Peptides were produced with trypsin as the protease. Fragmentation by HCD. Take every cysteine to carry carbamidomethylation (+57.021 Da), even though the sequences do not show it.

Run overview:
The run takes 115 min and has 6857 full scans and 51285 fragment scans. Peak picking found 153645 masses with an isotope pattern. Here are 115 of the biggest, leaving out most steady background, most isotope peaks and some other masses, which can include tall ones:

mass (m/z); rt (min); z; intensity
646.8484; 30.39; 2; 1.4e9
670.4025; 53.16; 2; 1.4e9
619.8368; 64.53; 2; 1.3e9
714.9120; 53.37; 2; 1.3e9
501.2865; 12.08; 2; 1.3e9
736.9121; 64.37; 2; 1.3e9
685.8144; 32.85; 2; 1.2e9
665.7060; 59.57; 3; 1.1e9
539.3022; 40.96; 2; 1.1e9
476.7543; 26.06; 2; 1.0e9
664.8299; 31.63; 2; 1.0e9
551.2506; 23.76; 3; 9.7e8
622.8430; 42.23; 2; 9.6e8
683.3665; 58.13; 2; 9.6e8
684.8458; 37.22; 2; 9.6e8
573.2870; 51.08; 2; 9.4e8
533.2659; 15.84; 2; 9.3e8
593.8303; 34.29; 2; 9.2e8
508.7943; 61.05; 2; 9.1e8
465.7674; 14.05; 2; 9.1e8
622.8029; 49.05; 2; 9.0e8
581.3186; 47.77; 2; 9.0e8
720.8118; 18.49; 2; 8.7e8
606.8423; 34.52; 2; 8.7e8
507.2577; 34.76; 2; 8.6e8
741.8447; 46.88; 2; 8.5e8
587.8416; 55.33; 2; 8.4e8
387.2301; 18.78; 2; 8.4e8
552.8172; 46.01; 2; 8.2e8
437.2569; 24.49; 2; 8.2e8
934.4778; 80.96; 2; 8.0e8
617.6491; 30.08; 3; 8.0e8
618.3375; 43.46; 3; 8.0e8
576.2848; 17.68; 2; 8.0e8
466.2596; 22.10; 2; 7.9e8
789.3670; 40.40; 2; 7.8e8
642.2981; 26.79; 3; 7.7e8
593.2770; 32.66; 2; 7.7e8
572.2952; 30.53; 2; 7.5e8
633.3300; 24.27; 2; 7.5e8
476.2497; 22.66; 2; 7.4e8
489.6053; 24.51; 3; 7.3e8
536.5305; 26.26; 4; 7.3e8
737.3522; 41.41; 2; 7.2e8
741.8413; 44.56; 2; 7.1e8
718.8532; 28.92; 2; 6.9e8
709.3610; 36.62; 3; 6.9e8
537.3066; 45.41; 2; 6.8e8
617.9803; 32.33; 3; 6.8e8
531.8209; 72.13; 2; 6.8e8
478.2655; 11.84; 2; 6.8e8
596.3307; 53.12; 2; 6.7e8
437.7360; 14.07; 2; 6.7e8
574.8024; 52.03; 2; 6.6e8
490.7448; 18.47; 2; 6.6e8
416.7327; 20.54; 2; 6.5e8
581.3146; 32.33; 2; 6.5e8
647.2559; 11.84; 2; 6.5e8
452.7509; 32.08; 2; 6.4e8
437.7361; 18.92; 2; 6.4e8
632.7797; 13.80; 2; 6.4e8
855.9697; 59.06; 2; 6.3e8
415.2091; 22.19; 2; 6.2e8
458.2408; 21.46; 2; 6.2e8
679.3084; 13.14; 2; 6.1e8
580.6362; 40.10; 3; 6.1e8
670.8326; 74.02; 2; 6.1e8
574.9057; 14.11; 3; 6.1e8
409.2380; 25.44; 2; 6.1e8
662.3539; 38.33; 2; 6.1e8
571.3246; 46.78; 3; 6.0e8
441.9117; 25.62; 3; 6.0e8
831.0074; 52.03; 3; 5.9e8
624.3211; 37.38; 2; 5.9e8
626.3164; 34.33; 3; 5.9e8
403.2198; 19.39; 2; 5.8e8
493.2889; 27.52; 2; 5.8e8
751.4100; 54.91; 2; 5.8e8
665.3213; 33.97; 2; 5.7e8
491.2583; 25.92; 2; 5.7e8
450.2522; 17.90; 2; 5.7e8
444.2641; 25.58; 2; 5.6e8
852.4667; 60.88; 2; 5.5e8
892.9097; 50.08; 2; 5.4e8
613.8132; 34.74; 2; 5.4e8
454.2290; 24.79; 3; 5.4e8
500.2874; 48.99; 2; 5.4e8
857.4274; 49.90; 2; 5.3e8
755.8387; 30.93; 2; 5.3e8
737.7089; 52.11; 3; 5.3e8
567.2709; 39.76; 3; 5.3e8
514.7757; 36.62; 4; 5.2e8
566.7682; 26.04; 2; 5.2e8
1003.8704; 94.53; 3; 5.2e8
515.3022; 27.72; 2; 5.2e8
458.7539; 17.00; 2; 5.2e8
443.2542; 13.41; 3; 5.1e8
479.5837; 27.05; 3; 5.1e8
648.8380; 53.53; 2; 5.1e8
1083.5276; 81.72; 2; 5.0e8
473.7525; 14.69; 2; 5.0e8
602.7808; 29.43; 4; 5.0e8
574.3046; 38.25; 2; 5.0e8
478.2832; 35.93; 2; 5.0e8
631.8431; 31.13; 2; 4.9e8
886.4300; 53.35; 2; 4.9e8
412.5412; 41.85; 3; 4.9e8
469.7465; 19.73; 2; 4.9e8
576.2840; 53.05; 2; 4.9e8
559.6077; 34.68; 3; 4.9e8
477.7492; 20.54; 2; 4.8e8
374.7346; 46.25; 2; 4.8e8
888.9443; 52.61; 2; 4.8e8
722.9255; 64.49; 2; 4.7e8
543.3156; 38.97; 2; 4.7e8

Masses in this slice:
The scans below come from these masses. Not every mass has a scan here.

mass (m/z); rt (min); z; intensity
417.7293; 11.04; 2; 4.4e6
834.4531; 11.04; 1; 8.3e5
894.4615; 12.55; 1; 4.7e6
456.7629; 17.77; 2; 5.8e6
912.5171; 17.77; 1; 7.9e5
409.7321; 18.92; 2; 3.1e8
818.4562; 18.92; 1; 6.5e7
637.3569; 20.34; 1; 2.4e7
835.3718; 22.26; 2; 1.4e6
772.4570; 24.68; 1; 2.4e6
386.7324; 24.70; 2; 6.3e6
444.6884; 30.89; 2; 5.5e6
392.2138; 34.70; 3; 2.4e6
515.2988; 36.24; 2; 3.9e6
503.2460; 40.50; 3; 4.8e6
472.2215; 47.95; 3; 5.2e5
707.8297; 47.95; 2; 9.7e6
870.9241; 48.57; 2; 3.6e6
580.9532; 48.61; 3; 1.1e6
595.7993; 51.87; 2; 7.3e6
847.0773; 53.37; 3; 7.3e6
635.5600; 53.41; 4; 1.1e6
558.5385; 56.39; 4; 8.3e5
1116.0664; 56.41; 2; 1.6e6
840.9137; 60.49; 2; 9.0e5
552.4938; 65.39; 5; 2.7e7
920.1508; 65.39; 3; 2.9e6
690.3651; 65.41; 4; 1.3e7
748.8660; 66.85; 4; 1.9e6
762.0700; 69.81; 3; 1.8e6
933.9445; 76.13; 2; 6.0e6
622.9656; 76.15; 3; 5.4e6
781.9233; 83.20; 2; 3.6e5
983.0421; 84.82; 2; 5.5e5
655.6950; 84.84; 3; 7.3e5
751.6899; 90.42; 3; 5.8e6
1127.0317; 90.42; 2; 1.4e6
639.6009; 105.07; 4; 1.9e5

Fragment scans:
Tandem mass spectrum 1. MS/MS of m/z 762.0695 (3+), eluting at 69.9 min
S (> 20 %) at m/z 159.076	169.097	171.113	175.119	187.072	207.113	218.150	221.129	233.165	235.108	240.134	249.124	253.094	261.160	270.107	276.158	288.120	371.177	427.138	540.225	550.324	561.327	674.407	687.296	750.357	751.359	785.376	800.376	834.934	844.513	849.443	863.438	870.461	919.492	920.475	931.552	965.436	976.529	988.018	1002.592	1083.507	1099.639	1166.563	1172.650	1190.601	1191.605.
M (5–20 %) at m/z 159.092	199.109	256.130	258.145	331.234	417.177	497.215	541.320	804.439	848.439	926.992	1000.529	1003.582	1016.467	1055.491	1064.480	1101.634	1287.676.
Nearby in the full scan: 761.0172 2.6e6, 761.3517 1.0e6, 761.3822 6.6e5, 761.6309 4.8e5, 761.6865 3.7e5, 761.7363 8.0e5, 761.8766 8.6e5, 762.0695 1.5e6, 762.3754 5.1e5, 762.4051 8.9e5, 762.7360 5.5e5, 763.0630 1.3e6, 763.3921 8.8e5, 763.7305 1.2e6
First choice: IFICHEPWTPASGLLTEALK picked at isotope +1
Confidence in the match: very strong, 99%
Annotated peaks: 159.092 imm. W, 233.165 a2, 240.134 internal SGL-H2O, 256.130 internal PAS, 258.145 internal SGL, 261.160 b2, 331.234 y3, 427.138 internal CHE, 540.225 internal ICHE, 541.320 y11-H2O^2, 550.324 y11^2, 561.327 y5, 674.407 y6, 800.376 b6, 844.513 y8, 931.552 y9, 1002.592 y10, 1083.507 b8, 1099.639 y11, 1166.563 b9-H2O

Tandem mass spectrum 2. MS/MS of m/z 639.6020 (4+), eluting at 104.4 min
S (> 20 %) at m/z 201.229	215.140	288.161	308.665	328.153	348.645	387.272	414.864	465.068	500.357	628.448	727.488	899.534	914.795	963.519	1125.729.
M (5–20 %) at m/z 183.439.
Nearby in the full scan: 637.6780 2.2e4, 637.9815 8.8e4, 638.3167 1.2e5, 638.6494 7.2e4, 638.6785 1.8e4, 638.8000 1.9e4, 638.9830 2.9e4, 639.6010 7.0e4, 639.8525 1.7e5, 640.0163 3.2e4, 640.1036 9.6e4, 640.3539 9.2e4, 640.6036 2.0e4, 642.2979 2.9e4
First choice: none found

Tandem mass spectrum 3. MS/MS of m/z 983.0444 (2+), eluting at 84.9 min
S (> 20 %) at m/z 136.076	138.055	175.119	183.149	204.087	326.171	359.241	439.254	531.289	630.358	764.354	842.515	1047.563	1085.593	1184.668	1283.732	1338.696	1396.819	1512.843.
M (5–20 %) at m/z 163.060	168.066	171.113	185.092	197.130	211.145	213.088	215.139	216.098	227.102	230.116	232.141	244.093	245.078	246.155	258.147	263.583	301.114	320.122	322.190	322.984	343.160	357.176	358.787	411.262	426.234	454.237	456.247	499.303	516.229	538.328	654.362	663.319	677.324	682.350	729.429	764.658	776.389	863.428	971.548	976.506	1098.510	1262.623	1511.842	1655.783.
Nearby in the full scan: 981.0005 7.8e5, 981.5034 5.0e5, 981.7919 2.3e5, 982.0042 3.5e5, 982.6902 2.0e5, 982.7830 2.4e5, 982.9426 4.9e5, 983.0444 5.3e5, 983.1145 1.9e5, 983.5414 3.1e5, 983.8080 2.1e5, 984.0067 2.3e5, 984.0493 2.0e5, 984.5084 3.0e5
First choice: GGEPLDIVVNELVVGDIAR
Confidence in the match: strong, 90%
Annotated peaks: 175.119 y1, 183.149 internal PL-CO, 211.145 internal PL, 216.098 a3, 227.102 internal EP, 244.093 b3, 246.155 y2, 326.171 internal PLD, 343.160 internal VNE, 357.176 internal NEL, 359.241 y3, 426.234 a5, 439.254 internal PLDI, 454.237 b5, 456.247 internal VNEL, 531.289 y5, 538.328 internal PLDIV, 630.358 y6, 682.350 b7, 729.429 y7, 842.515 y8, 971.548 y9, 976.506 b10-H2O, 1085.593 y10, 1184.668 y11, 1283.732 y12, 1396.819 y13, 1511.842 y14

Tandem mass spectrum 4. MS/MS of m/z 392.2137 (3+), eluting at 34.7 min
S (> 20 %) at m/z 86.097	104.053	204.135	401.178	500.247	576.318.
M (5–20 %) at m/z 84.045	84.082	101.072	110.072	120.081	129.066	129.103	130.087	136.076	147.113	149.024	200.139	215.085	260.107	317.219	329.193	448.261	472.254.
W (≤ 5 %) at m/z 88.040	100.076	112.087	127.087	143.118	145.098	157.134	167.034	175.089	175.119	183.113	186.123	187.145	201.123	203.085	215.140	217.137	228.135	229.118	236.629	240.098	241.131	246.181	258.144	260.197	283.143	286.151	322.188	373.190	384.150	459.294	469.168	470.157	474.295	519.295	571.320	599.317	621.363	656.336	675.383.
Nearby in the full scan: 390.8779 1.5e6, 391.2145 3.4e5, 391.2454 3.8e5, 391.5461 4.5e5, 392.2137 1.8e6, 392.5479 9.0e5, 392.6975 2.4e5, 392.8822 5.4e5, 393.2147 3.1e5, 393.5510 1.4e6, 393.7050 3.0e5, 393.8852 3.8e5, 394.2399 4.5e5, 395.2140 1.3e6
First choice: REDVVGAMLGK
Confidence in the match: very strong, 99%
Annotated peaks: 84.045 imm. E-H2O, 84.082 imm. K-NH3, 86.097 imm. L/I, 88.040 imm. D, 101.072 internal GA-CO, 104.053 imm. M, 112.087 imm. R-NH3, 129.066 internal GA, 129.103 y1-H2O, 130.087 y1-NH3, 147.113 y1, 175.089 internal AM-CO, 186.123 y2-H2O, 203.085 internal AM, 204.135 y2, 228.135 internal VGA, 260.107 internal GAM, 286.151 b2, 317.219 y3, 373.190 internal GAML, 384.150 b3-NH3, 401.178 b3, 448.261 y4, 472.254 a4, 500.247 b4, 519.295 y5, 571.320 a5, 576.318 y6, 599.317 b5, 656.336 b6, 675.383 y7

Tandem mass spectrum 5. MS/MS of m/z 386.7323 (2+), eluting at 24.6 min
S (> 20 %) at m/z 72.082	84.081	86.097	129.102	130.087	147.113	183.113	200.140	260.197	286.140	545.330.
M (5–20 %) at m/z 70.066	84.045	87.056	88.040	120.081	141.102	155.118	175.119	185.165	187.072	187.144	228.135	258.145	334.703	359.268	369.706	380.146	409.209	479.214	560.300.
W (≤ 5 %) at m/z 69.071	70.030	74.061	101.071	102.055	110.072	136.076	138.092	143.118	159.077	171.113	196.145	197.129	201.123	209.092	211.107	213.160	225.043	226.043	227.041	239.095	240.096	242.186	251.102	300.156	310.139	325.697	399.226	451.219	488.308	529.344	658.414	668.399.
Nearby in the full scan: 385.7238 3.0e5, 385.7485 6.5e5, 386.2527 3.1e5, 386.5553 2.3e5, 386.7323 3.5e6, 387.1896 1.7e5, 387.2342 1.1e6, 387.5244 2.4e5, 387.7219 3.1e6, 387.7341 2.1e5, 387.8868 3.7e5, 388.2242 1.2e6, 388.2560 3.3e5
First choice: NLGEVLK
Confidence in the match: very strong, 99%
Annotated peaks: 72.082 imm. V, 84.045 imm. E-H2O, 84.081 imm. K-NH3, 86.097 imm. L/I, 87.056 a1, 102.055 imm. E, 129.102 y1-H2O, 130.087 y1-NH3, 143.118 internal LG-CO, 147.113 y1, 159.077 internal GE-CO, 171.113 internal LG, 185.165 internal VL-CO, 187.072 internal GE, 200.140 a2, 211.107 b2-NH3, 213.160 internal VL, 228.135 b2, 242.186 y2-H2O, 260.197 y2, 286.140 internal GEV, 300.156 internal LGE, 359.268 y3, 399.226 internal LGEV, 488.308 y4, 545.330 y5, 658.414 y6

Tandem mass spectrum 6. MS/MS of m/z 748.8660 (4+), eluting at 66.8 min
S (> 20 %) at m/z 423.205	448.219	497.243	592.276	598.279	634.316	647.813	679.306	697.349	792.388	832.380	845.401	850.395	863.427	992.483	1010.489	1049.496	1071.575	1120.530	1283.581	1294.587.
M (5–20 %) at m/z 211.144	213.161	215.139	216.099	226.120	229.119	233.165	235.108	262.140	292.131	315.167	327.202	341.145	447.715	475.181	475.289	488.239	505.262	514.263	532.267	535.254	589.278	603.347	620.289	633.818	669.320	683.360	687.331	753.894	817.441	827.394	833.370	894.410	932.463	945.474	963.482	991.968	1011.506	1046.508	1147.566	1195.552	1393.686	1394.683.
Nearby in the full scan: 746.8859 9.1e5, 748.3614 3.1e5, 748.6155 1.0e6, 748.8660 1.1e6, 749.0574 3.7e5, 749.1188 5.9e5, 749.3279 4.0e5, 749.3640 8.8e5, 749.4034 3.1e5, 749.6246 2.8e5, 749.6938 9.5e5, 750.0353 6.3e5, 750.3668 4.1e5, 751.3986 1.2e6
First choice: unidentified
A peptide near this m/z would explain some peaks: QDSTALAYLYAGFPQDTAEGK [z=3] - 505.262 y5, 620.289 y6, 687.331 b7, 845.401 y8, 850.395 b8, 963.482 b9, 1049.496 y10, 1120.530 y11

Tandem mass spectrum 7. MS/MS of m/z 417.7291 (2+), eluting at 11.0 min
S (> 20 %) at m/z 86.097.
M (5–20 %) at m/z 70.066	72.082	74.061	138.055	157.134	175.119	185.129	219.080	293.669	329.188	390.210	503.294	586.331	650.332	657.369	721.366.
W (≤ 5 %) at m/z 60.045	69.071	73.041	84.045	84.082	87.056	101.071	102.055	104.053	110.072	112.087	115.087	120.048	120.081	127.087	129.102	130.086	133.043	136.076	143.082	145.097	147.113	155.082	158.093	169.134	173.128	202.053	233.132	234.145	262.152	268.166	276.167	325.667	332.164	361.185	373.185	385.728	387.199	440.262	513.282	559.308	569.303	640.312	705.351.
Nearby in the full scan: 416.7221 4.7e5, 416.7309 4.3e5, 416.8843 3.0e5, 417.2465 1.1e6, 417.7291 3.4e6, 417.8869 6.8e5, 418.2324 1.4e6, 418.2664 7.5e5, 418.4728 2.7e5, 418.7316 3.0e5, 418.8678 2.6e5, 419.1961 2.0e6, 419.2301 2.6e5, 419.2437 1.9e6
First choice: IAM(+15.99)IQSR
Confidence in the match: very strong, 99%
Annotated peaks: 60.045 imm. S, 84.045 imm. Q-NH3, 86.097 imm. L/I, 101.071 imm. Q, 104.053 imm. M, 112.087 imm. R-NH3, 157.134 a2, 158.093 y1-NH3, 175.119 y1, 185.129 b2, 219.080 internal AM(+15.99), 262.152 y2, 268.166 b3-CH4SO, 293.669 y5-CH4SO^2, 325.667 y5^2, 329.188 y6-CH4SO^2, 332.164 b3, 361.185 y6^2, 373.185 y3-NH3, 385.728 precursor-CH4SO^2, 390.210 y3, 503.294 y4, 586.331 y5-CH4SO, 650.332 y5, 657.369 y6-CH4SO, 721.366 y6

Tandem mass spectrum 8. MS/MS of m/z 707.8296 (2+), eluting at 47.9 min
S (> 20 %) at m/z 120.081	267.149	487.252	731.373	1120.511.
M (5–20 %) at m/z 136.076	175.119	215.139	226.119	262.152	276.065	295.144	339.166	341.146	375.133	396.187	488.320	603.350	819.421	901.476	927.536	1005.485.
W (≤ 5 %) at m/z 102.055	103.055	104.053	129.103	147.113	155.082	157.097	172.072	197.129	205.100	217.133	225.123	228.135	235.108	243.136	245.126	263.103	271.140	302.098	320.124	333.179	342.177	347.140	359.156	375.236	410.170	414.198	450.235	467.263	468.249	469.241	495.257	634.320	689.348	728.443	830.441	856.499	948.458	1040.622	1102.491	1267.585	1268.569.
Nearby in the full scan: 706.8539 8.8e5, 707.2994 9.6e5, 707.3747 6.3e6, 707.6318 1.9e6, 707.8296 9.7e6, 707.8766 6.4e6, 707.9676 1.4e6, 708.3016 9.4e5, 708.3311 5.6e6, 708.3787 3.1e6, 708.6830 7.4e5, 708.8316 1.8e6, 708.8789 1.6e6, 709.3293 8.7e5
First choice: FFDGESEDLISR
Confidence in the match: very strong, 99%
Annotated peaks: 102.055 imm. E, 120.081 imm. F, 175.119 y1, 235.108 internal FD-CO, 245.126 y2-NH3, 262.152 y2, 263.103 internal FD, 267.149 a2, 295.144 b2, 302.098 internal DGE, 320.124 internal FDG, 375.236 y3, 410.170 b3, 488.320 y4, 603.350 y5, 819.421 y7, 948.458 y8, 1005.485 y9, 1102.491 y10-H2O, 1120.511 y10, 1267.585 y11
Likely interfering peptide: CDVIAQGIIQAAR [z=2] - 276.065 b2, 375.133 b3, 728.443 y7, 856.499 y8, 927.536 y9, 1040.622 y10

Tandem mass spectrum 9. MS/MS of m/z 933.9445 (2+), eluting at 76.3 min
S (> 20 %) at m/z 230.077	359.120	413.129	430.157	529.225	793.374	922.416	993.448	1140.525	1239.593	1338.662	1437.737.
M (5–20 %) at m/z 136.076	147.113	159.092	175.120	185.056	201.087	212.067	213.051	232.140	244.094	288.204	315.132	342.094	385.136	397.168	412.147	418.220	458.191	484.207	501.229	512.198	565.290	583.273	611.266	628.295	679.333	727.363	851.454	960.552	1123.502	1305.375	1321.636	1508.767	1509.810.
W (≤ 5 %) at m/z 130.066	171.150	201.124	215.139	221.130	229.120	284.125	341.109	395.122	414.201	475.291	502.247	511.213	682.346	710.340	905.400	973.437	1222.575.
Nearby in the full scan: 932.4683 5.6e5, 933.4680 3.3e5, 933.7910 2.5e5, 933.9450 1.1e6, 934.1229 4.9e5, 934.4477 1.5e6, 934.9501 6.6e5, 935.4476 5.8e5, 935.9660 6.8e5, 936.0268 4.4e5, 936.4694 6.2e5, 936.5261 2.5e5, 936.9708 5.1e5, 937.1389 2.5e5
First choice: DNEAVVVFAENNFWGR
Confidence in the match: very strong, 98%
Annotated peaks: 159.092 imm. W, 175.120 y1, 201.087 internal EA, 212.067 b2-H2O, 213.051 b2-NH3, 230.077 b2, 232.140 y2, 244.094 internal NE, 315.132 internal NEA, 341.109 b3-H2O, 342.094 b3-NH3, 359.120 b3, 412.147 b4-H2O, 413.129 b4-NH3, 414.201 internal NEAV, 418.220 y3, 430.157 b4, 501.229 a5, 511.213 b5-H2O, 512.198 b5-NH3, 529.225 b5, 565.290 y4, 611.266 b6-NH3, 628.295 b6, 679.333 y5, 710.340 b7-NH3, 727.363 b7, 793.374 y6, 905.400 y7-NH3, 922.416 y7, 993.448 y8, 1123.502 y9-NH3, 1140.525 y9, 1222.575 y10-NH3, 1239.593 y10, 1321.636 y11-NH3, 1338.662 y11, 1437.737 y12, 1508.767 y13

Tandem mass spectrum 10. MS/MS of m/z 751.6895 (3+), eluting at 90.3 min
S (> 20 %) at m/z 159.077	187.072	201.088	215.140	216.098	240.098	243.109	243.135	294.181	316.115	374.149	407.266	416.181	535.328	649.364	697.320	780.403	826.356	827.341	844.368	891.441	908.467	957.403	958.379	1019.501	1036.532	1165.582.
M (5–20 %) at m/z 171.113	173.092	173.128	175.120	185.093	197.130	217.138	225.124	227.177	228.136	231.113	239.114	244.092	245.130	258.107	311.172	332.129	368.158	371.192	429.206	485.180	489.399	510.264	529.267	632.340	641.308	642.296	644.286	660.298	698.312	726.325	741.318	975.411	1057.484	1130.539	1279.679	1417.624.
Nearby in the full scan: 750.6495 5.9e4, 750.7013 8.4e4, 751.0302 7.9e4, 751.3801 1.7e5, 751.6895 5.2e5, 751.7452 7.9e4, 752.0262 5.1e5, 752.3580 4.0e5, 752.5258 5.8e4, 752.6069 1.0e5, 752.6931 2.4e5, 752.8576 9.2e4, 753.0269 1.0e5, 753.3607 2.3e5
First choice: DAELNTAEMLEQQMNQLFK
Confidence in the match: very strong, 99%
Annotated peaks: 159.077 a2, 173.092 internal TA, 187.072 b2, 201.088 internal AE, 215.140 internal EL-CO, 216.098 internal NT, 217.138 internal ML-CO, 225.124 internal EL-H2O, 228.136 internal LN, 240.098 internal EQ-H2O, 243.109 internal NQ, 243.135 internal EL, 245.130 internal ML, 258.107 internal EQ, 294.181 y2, 316.115 b3, 332.129 internal AEM, 371.192 internal LEQ, 374.149 internal QMN, 407.266 y3, 416.181 internal NTAE, 429.206 b4, 535.328 y4, 632.340 y5-NH3, 644.286 b6, 649.364 y5, 697.320 b7-H2O, 698.312 b7-NH3, 780.403 y6, 826.356 b8-H2O, 827.341 b8-NH3, 844.368 b8, 891.441 y7-NH3, 908.467 y7, 957.403 b9-H2O, 958.379 b9-NH3, 975.411 b9, 1019.501 y8-NH3, 1036.532 y8, 1165.582 y9

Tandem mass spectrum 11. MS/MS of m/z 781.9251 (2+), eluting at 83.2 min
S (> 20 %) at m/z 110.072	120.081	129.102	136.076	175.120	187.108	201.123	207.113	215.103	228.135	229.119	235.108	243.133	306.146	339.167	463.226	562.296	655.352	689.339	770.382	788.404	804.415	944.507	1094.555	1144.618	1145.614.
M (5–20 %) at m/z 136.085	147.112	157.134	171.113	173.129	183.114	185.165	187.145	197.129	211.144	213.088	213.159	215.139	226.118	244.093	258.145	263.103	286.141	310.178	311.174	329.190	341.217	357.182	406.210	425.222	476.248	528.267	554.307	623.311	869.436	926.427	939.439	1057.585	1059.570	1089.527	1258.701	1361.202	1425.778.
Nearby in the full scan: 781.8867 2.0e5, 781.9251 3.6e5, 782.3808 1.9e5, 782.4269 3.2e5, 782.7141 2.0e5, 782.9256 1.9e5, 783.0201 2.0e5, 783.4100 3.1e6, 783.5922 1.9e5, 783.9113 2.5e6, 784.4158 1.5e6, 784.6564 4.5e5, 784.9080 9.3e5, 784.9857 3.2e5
First choice: YAALSLGVVYGFFR
Confidence in the match: very strong, 99%
Annotated peaks: 120.081 imm. F, 136.076 imm. Y, 175.120 y1, 207.113 a2, 235.108 b2, 258.145 internal SLG, 306.146 b3, 689.339 y5, 788.404 y6, 944.507 y8, 1057.585 y9, 1144.618 y10, 1145.614 y10 iso1

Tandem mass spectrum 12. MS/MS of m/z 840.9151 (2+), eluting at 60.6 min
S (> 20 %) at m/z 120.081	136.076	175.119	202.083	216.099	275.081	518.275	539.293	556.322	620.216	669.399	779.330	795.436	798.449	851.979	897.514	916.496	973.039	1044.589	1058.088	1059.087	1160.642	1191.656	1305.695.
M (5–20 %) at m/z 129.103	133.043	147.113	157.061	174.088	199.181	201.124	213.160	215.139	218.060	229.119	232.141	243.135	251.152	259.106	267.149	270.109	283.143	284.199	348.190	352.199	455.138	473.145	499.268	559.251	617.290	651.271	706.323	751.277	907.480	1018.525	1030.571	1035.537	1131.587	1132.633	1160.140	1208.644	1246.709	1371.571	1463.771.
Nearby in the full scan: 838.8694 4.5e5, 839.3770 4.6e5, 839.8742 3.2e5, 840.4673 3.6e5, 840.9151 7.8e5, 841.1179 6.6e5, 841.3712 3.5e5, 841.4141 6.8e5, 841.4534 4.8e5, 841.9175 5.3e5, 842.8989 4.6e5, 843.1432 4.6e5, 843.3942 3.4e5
First choice: CGGTNFFVEIPNAVR
Confidence in the match: very strong, 99%
Annotated peaks: 120.081 imm. F, 133.043 a1, 175.119 y1, 201.124 internal VE-CO, 215.139 internal EI-CO, 216.099 internal TN, 218.060 b2, 229.119 internal VE, 243.135 internal EI, 275.081 b3, 283.143 internal PNA, 473.145 b5-NH3, 539.293 y5-NH3, 556.322 y5, 620.216 b6-NH3, 669.399 y6, 798.449 y7, 897.514 y8, 1044.589 y9, 1191.656 y10, 1305.695 y11, 1463.771 y13

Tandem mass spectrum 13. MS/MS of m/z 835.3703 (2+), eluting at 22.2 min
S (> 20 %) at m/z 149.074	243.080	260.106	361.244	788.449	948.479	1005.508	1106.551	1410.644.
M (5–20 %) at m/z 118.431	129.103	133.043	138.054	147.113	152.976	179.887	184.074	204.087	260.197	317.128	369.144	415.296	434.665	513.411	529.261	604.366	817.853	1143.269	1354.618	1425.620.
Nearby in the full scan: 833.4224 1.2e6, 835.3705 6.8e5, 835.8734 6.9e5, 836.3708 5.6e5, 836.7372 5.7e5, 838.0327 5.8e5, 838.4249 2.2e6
First choice: MQGSCTGCPSSGVTLK
Confidence in the match: very strong, 99%
Annotated peaks: 129.103 y1-H2O, 133.043 imm. C(cam), 147.113 y1, 243.080 b2-NH3, 260.106 b2, 260.197 y2, 317.128 b3, 361.244 y3, 529.261 internal PSSGVT, 604.366 y6, 788.449 y8, 948.479 y9, 1005.508 y10, 1106.551 y11, 1410.644 y14

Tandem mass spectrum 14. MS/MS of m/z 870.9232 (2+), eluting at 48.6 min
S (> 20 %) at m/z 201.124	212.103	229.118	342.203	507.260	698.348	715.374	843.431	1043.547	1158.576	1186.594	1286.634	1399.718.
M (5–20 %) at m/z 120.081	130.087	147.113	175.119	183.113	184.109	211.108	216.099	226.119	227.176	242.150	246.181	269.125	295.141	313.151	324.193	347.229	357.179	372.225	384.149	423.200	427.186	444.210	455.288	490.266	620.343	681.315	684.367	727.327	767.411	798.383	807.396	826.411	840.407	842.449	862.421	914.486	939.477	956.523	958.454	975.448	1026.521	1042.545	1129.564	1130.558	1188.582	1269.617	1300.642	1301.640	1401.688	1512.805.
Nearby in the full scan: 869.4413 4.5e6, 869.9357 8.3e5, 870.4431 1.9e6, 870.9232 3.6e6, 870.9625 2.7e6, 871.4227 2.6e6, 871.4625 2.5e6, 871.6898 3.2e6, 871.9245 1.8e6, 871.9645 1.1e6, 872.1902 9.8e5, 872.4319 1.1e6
First choice: AGPNTNGSQFFLCTVK
Confidence in the match: very strong, 99%
Annotated peaks: 120.081 imm. F, 130.087 y1-NH3, 147.113 y1, 226.119 b3, 246.181 y2, 269.125 internal GPN, 295.141 internal PNT-H2O, 313.151 internal PNT, 347.229 y3, 423.200 b5-H2O, 507.260 y4, 620.343 y5, 767.411 y6, 798.383 y14-NH3^2, 826.411 y15-H2O^2, 862.421 precursor-NH3^2, 914.486 y7, 1042.545 y8, 1129.564 y9, 1130.558 y9 iso1, 1186.594 y10, 1300.642 y11, 1301.640 y11 iso1, 1401.688 y12

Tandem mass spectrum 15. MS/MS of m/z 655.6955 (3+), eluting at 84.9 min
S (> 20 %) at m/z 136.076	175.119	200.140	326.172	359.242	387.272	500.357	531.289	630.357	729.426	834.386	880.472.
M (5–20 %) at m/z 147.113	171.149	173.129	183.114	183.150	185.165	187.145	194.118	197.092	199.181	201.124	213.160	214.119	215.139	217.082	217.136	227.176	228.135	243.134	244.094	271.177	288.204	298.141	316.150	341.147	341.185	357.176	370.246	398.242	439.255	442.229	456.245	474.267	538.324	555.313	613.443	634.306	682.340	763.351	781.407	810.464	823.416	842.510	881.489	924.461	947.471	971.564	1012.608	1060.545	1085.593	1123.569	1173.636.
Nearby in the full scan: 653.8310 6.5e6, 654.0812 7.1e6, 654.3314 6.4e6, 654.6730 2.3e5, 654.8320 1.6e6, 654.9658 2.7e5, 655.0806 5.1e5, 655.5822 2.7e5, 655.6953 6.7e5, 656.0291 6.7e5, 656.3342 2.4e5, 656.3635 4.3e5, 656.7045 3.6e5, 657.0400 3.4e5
The same neutral mass as scan 3, in a different charge state and at about the same time. The peaks in common include scan 3's y1, y3, y5, y6, y7, y8, y9 and y10.
First choice: GGEPLDIVVNELVVGDIAR
Confidence in the match: very strong, 98%
Annotated peaks: 175.119 y1, 185.165 internal IV-CO, 213.160 internal IV, 214.119 internal VN, 215.139 internal EL-CO, 243.134 internal EL, 244.094 b3, 326.172 internal PLD, 341.147 b4, 357.176 internal NEL, 359.242 y3, 439.255 internal PLDI, 442.229 internal VVNE, 456.245 internal VNEL, 474.267 y4, 531.289 y5, 538.324 internal PLDIV, 630.357 y6, 682.340 b7, 729.426 y7, 781.407 b8, 842.510 y8, 880.472 b9, 971.564 y9, 1085.593 y10, 1123.569 b11

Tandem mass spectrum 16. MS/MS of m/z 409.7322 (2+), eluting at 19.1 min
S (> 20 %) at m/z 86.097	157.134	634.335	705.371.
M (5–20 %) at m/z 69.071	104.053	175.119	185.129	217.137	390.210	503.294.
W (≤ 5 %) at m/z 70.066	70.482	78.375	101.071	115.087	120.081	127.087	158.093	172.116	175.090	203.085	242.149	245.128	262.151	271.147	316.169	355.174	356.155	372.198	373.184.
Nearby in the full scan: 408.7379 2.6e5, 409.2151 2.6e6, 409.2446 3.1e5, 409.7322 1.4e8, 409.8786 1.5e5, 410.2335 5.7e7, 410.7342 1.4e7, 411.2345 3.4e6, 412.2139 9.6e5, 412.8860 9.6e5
Relative to scan 7, the neutral mass is about 15.99 Da lighter. The peaks in common include that scan's b2, y1, y2, y3 and y4. Moved by the same mass: that scan's b3 to 316.169, y5 to 634.335, y6 to 705.371.
First choice: IAMIQSR
Confidence in the match: very strong, 99%
Annotated peaks: 86.097 imm. L/I, 101.071 imm. Q, 104.053 imm. M, 157.134 a2, 158.093 y1-NH3, 175.090 internal AM-CO, 175.119 y1, 185.129 b2, 203.085 internal AM, 242.149 internal IQ, 262.151 y2, 316.169 b3, 372.198 y3-H2O, 373.184 y3-NH3, 390.210 y3, 503.294 y4, 634.335 y5, 705.371 y6

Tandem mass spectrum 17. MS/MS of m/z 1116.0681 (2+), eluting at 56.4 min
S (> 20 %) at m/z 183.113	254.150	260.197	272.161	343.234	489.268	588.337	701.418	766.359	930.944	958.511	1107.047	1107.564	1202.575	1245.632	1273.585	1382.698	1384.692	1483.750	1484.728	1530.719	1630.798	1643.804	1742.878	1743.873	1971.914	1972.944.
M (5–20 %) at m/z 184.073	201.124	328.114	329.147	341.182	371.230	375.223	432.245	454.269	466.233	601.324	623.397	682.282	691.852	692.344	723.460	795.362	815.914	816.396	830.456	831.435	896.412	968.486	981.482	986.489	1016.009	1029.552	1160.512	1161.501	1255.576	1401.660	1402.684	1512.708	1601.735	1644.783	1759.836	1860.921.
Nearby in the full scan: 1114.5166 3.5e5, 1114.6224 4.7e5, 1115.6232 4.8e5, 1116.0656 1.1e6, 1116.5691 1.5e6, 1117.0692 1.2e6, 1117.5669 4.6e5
First choice: LSAVTEFTHESAQEIVGGDLK
Confidence in the match: very strong, 99%
Annotated peaks: 183.113 b2-H2O, 201.124 b2, 254.150 b3-H2O, 260.197 y2, 272.161 b3, 329.147 internal AQE, 343.234 a4, 371.230 b4, 375.223 y3, 432.245 y4, 454.269 b5-H2O, 489.268 y5, 588.337 y6, 601.324 b6, 691.852 y13^2, 692.344 b13-H2O^2, 701.418 y7, 815.914 y15^2, 830.456 y8, 831.435 b8-H2O, 930.944 y17^2, 958.511 y9, 968.486 b9-H2O, 986.489 b9, 1016.009 y19^2, 1029.552 y10, 1107.047 precursor-H2O^2, 1107.564 precursor-NH3^2, 1202.575 b11, 1245.632 y12, 1255.576 b12-H2O, 1273.585 b12, 1382.698 y13, 1401.660 b13, 1483.750 y14, 1512.708 b14-H2O, 1530.719 b14, 1630.798 y15, 1643.804 b15, 1742.878 b16, 1743.873 b16 iso1, 1759.836 y16, 1860.921 y17, 1971.914 b19

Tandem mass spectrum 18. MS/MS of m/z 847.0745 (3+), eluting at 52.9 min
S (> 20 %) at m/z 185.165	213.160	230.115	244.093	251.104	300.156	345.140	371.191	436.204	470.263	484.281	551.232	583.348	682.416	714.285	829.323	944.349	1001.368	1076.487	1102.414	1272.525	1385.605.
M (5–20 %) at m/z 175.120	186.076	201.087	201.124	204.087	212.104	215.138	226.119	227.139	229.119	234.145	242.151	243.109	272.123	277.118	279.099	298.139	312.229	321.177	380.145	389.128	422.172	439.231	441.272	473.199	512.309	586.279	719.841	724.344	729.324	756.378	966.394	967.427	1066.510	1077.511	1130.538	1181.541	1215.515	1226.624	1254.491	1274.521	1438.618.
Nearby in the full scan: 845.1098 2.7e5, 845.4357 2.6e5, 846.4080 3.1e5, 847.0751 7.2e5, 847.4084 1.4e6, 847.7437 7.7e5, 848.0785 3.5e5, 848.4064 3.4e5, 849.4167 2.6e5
First choice: VIVEAAVTQDQLGITGDDYDDSSK
Confidence in the match: very strong, 99%
Annotated peaks: 185.165 a2, 201.087 internal EA, 201.124 internal VT, 212.104 internal TQ-H2O, 213.160 b2, 215.138 internal IT, 229.119 internal VE, 230.115 internal TQ, 234.145 y2, 242.151 internal QL, 244.093 internal QD, 251.104 internal DY-CO, 272.123 internal EAA, 279.099 internal DY, 300.156 internal VEA, 312.229 b3, 321.177 y3, 345.140 internal TQD, 371.191 internal VEAA, 389.128 internal TGDD, 436.204 y4, 441.272 b4, 473.199 internal TQDQ, 512.309 b5, 551.232 y5, 583.348 b6, 682.416 b7, 829.323 y7, 944.349 y8, 1001.368 y9, 1102.414 y10, 1272.525 y12, 1385.605 y13

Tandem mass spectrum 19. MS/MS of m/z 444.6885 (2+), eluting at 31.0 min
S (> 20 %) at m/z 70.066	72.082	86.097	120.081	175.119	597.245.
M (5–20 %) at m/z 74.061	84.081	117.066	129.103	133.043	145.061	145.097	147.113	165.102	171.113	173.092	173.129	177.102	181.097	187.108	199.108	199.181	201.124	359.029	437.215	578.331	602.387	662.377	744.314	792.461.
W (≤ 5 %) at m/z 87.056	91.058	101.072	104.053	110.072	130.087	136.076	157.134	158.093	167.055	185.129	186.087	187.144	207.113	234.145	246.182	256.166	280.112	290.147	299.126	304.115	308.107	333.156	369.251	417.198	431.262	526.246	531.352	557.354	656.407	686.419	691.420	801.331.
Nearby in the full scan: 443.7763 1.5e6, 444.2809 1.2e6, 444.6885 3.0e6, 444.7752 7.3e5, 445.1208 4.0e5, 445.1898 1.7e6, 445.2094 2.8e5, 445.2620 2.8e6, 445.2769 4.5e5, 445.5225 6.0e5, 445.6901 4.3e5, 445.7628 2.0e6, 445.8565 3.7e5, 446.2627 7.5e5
First choice: SGFCFDR
Confidence in the match: very strong, 99%
Annotated peaks: 117.066 a2, 120.081 imm. F, 133.043 imm. C(cam), 145.061 b2, 158.093 y1-NH3, 175.119 y1, 290.147 y2, 299.126 y4^2, 437.215 y3, 597.245 y4, 744.314 y5, 801.331 y6

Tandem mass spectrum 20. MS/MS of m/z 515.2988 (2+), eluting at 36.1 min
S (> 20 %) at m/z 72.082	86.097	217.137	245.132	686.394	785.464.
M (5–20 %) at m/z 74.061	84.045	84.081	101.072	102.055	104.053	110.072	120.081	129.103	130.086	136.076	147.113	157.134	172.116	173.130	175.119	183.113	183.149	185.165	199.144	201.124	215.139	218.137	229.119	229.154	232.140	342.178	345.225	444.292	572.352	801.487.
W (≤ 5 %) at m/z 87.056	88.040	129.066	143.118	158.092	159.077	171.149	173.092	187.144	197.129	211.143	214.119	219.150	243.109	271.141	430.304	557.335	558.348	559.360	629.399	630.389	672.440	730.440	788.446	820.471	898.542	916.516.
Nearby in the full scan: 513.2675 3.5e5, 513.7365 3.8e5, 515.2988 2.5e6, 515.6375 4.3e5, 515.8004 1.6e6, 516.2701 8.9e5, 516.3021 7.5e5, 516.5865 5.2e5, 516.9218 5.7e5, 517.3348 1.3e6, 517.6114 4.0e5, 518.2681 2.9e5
First choice: MIVNQVIGR
Confidence in the match: very strong, 99%
Annotated peaks: 72.082 imm. V, 84.045 imm. Q-NH3, 86.097 imm. L/I, 87.056 imm. N, 101.072 imm. Q, 104.053 imm. M, 158.092 y1-NH3, 175.119 y1, 214.119 internal VN, 217.137 a2, 232.140 y2, 243.109 internal NQ, 245.132 b2, 342.178 internal VNQ, 345.225 y3, 444.292 y4, 572.352 y5, 686.394 y6, 785.464 y7, 898.542 y8

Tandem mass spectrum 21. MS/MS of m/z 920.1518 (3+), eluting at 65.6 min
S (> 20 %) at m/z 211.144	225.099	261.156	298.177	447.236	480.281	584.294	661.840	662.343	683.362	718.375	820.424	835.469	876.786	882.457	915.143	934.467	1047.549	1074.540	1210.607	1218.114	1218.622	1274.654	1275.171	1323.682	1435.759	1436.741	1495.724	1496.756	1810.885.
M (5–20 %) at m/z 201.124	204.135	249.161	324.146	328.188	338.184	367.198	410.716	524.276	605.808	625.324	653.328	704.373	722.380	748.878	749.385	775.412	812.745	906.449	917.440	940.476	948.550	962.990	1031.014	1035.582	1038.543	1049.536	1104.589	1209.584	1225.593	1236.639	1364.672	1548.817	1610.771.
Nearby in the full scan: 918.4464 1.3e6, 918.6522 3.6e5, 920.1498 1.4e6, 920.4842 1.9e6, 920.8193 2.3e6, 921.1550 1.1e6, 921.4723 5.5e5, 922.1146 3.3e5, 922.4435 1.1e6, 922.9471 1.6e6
First choice: LPLSSISHLSIDGDLYLNHVHWGGK
Confidence in the match: very strong, 99%
Annotated peaks: 201.124 internal LS, 204.135 y2, 211.144 b2, 225.099 internal SH, 261.156 y3, 298.177 internal PLS, 324.146 internal HW, 338.184 internal ISH, 410.716 y7^2, 447.236 y4, 480.281 b5-H2O, 524.276 y9^2, 584.294 y5, 605.808 y10^2, 662.343 y11^2, 683.362 y6, 718.375 b14^2, 820.424 y7, 835.469 b8, 882.457 y24^3, 917.440 y8-NH3, 934.467 y8, 948.550 b9, 1031.014 y18^2, 1035.582 b10, 1038.543 b19^2, 1047.549 y9, 1074.540 y19^2, 1209.584 y22-NH3^2, 1210.607 y10, 1218.114 y22^2, 1218.622 y22^2 iso1, 1274.654 y23^2, 1323.682 y11, 1435.759 b14, 1495.724 y13, 1548.817 b15, 1610.771 y14, 1810.885 y16

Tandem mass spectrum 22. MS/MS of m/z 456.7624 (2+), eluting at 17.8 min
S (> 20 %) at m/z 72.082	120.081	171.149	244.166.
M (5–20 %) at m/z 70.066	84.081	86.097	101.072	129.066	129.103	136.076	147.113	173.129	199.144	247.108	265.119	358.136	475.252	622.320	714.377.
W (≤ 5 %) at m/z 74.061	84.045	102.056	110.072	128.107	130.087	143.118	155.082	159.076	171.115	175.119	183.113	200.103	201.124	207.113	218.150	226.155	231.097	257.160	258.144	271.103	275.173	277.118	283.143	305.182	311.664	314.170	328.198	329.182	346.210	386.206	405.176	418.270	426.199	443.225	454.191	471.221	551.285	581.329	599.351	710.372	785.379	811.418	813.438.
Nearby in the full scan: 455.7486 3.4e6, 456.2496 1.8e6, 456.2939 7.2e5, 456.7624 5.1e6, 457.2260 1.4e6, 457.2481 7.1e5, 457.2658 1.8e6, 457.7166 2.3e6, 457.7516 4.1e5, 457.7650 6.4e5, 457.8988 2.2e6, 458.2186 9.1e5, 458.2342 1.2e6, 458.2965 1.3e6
First choice: VVDANGIPK
Confidence in the match: very strong, 99%
Annotated peaks: 70.066 imm. P, 72.082 imm. V, 84.081 imm. K-NH3, 86.097 imm. L/I, 129.103 y1-H2O, 130.087 y1-NH3, 143.118 internal GI-CO, 147.113 y1, 171.115 internal GI, 171.149 a2, 199.144 b2, 226.155 y2-H2O, 244.166 y2, 314.170 b3, 358.136 internal DANG, 599.351 y6, 714.377 y7, 813.438 y8
Likely interfering peptide: VTEYLGTK [z=2] - 201.124 b2, 305.182 y3, 581.329 y5, 710.372 y6, 811.418 y7

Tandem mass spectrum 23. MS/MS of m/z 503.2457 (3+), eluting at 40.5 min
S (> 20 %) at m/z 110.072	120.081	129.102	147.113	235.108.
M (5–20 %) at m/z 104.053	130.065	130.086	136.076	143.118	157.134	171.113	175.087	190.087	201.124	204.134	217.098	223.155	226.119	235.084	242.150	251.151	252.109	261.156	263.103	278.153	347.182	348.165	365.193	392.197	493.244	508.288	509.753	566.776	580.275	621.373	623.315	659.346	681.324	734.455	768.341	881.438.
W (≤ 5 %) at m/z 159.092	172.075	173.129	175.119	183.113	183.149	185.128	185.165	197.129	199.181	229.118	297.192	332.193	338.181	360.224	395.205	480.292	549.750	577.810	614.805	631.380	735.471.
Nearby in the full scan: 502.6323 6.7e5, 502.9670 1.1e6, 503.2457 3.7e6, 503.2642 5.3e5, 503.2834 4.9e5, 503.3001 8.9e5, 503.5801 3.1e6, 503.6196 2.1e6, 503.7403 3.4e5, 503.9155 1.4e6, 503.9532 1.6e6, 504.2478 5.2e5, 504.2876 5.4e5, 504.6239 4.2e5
First choice: DFLNHLSTSTNMK
Confidence in the match: very strong, 99%
Annotated peaks: 104.053 imm. M, 110.072 imm. H, 120.081 imm. F, 129.102 y1-H2O, 130.086 y1-NH3, 147.113 y1, 173.129 internal LS-CO, 183.113 internal LS-H2O, 201.124 internal LS, 223.155 internal HL-CO, 235.108 a2, 251.151 internal HL, 252.109 internal NH, 263.103 b2, 278.153 y2, 338.181 internal HLS, 365.193 internal LNH, 392.197 y3, 493.244 y4, 509.753 y9^2, 566.776 y10^2, 580.275 y5, 614.805 y11-NH3^2, 623.315 y11^2, 681.324 y6, 881.438 y8

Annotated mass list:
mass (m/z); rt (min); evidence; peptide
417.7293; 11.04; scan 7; IAM(+15.99)IQSR
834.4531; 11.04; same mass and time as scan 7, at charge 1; IAM(+15.99)IQSR
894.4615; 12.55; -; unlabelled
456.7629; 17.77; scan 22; VVDANGIPK
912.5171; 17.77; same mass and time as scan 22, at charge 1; VVDANGIPK
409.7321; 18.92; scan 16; IAMIQSR
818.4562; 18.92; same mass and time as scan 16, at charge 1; IAMIQSR
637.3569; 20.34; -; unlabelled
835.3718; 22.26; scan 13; MQGSCTGCPSSGVTLK
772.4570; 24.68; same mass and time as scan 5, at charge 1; NLGEVLK
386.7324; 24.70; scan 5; NLGEVLK
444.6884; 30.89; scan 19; SGFCFDR
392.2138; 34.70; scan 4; REDVVGAMLGK
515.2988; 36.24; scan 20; MIVNQVIGR
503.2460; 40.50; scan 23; DFLNHLSTSTNMK
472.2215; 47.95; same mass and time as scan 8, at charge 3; FFDGESEDLISR
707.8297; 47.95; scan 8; FFDGESEDLISR
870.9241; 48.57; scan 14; AGPNTNGSQFFLCTVK
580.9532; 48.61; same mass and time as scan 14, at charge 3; AGPNTNGSQFFLCTVK
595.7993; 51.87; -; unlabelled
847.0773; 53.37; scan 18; VIVEAAVTQDQLGITGDDYDDSSK
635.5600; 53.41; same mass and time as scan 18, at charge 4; VIVEAAVTQDQLGITGDDYDDSSK
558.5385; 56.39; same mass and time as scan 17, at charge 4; LSAVTEFTHESAQEIVGGDLK
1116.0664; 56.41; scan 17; LSAVTEFTHESAQEIVGGDLK
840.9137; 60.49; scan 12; CGGTNFFVEIPNAVR
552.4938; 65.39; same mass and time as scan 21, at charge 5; LPLSSISHLSIDGDLYLNHVHWGGK
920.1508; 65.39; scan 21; LPLSSISHLSIDGDLYLNHVHWGGK
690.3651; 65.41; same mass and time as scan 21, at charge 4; LPLSSISHLSIDGDLYLNHVHWGGK
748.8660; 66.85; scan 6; unlabelled
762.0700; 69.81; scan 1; IFICHEPWTPASGLLTEALK picked at isotope +1
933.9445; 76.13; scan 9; DNEAVVVFAENNFWGR
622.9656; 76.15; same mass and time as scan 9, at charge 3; DNEAVVVFAENNFWGR
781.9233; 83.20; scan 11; YAALSLGVVYGFFR
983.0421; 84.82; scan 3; GGEPLDIVVNELVVGDIAR
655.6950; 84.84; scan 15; GGEPLDIVVNELVVGDIAR
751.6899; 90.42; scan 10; DAELNTAEMLEQQMNQLFK
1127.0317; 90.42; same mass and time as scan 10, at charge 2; DAELNTAEMLEQQMNQLFK
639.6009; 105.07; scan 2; unlabelled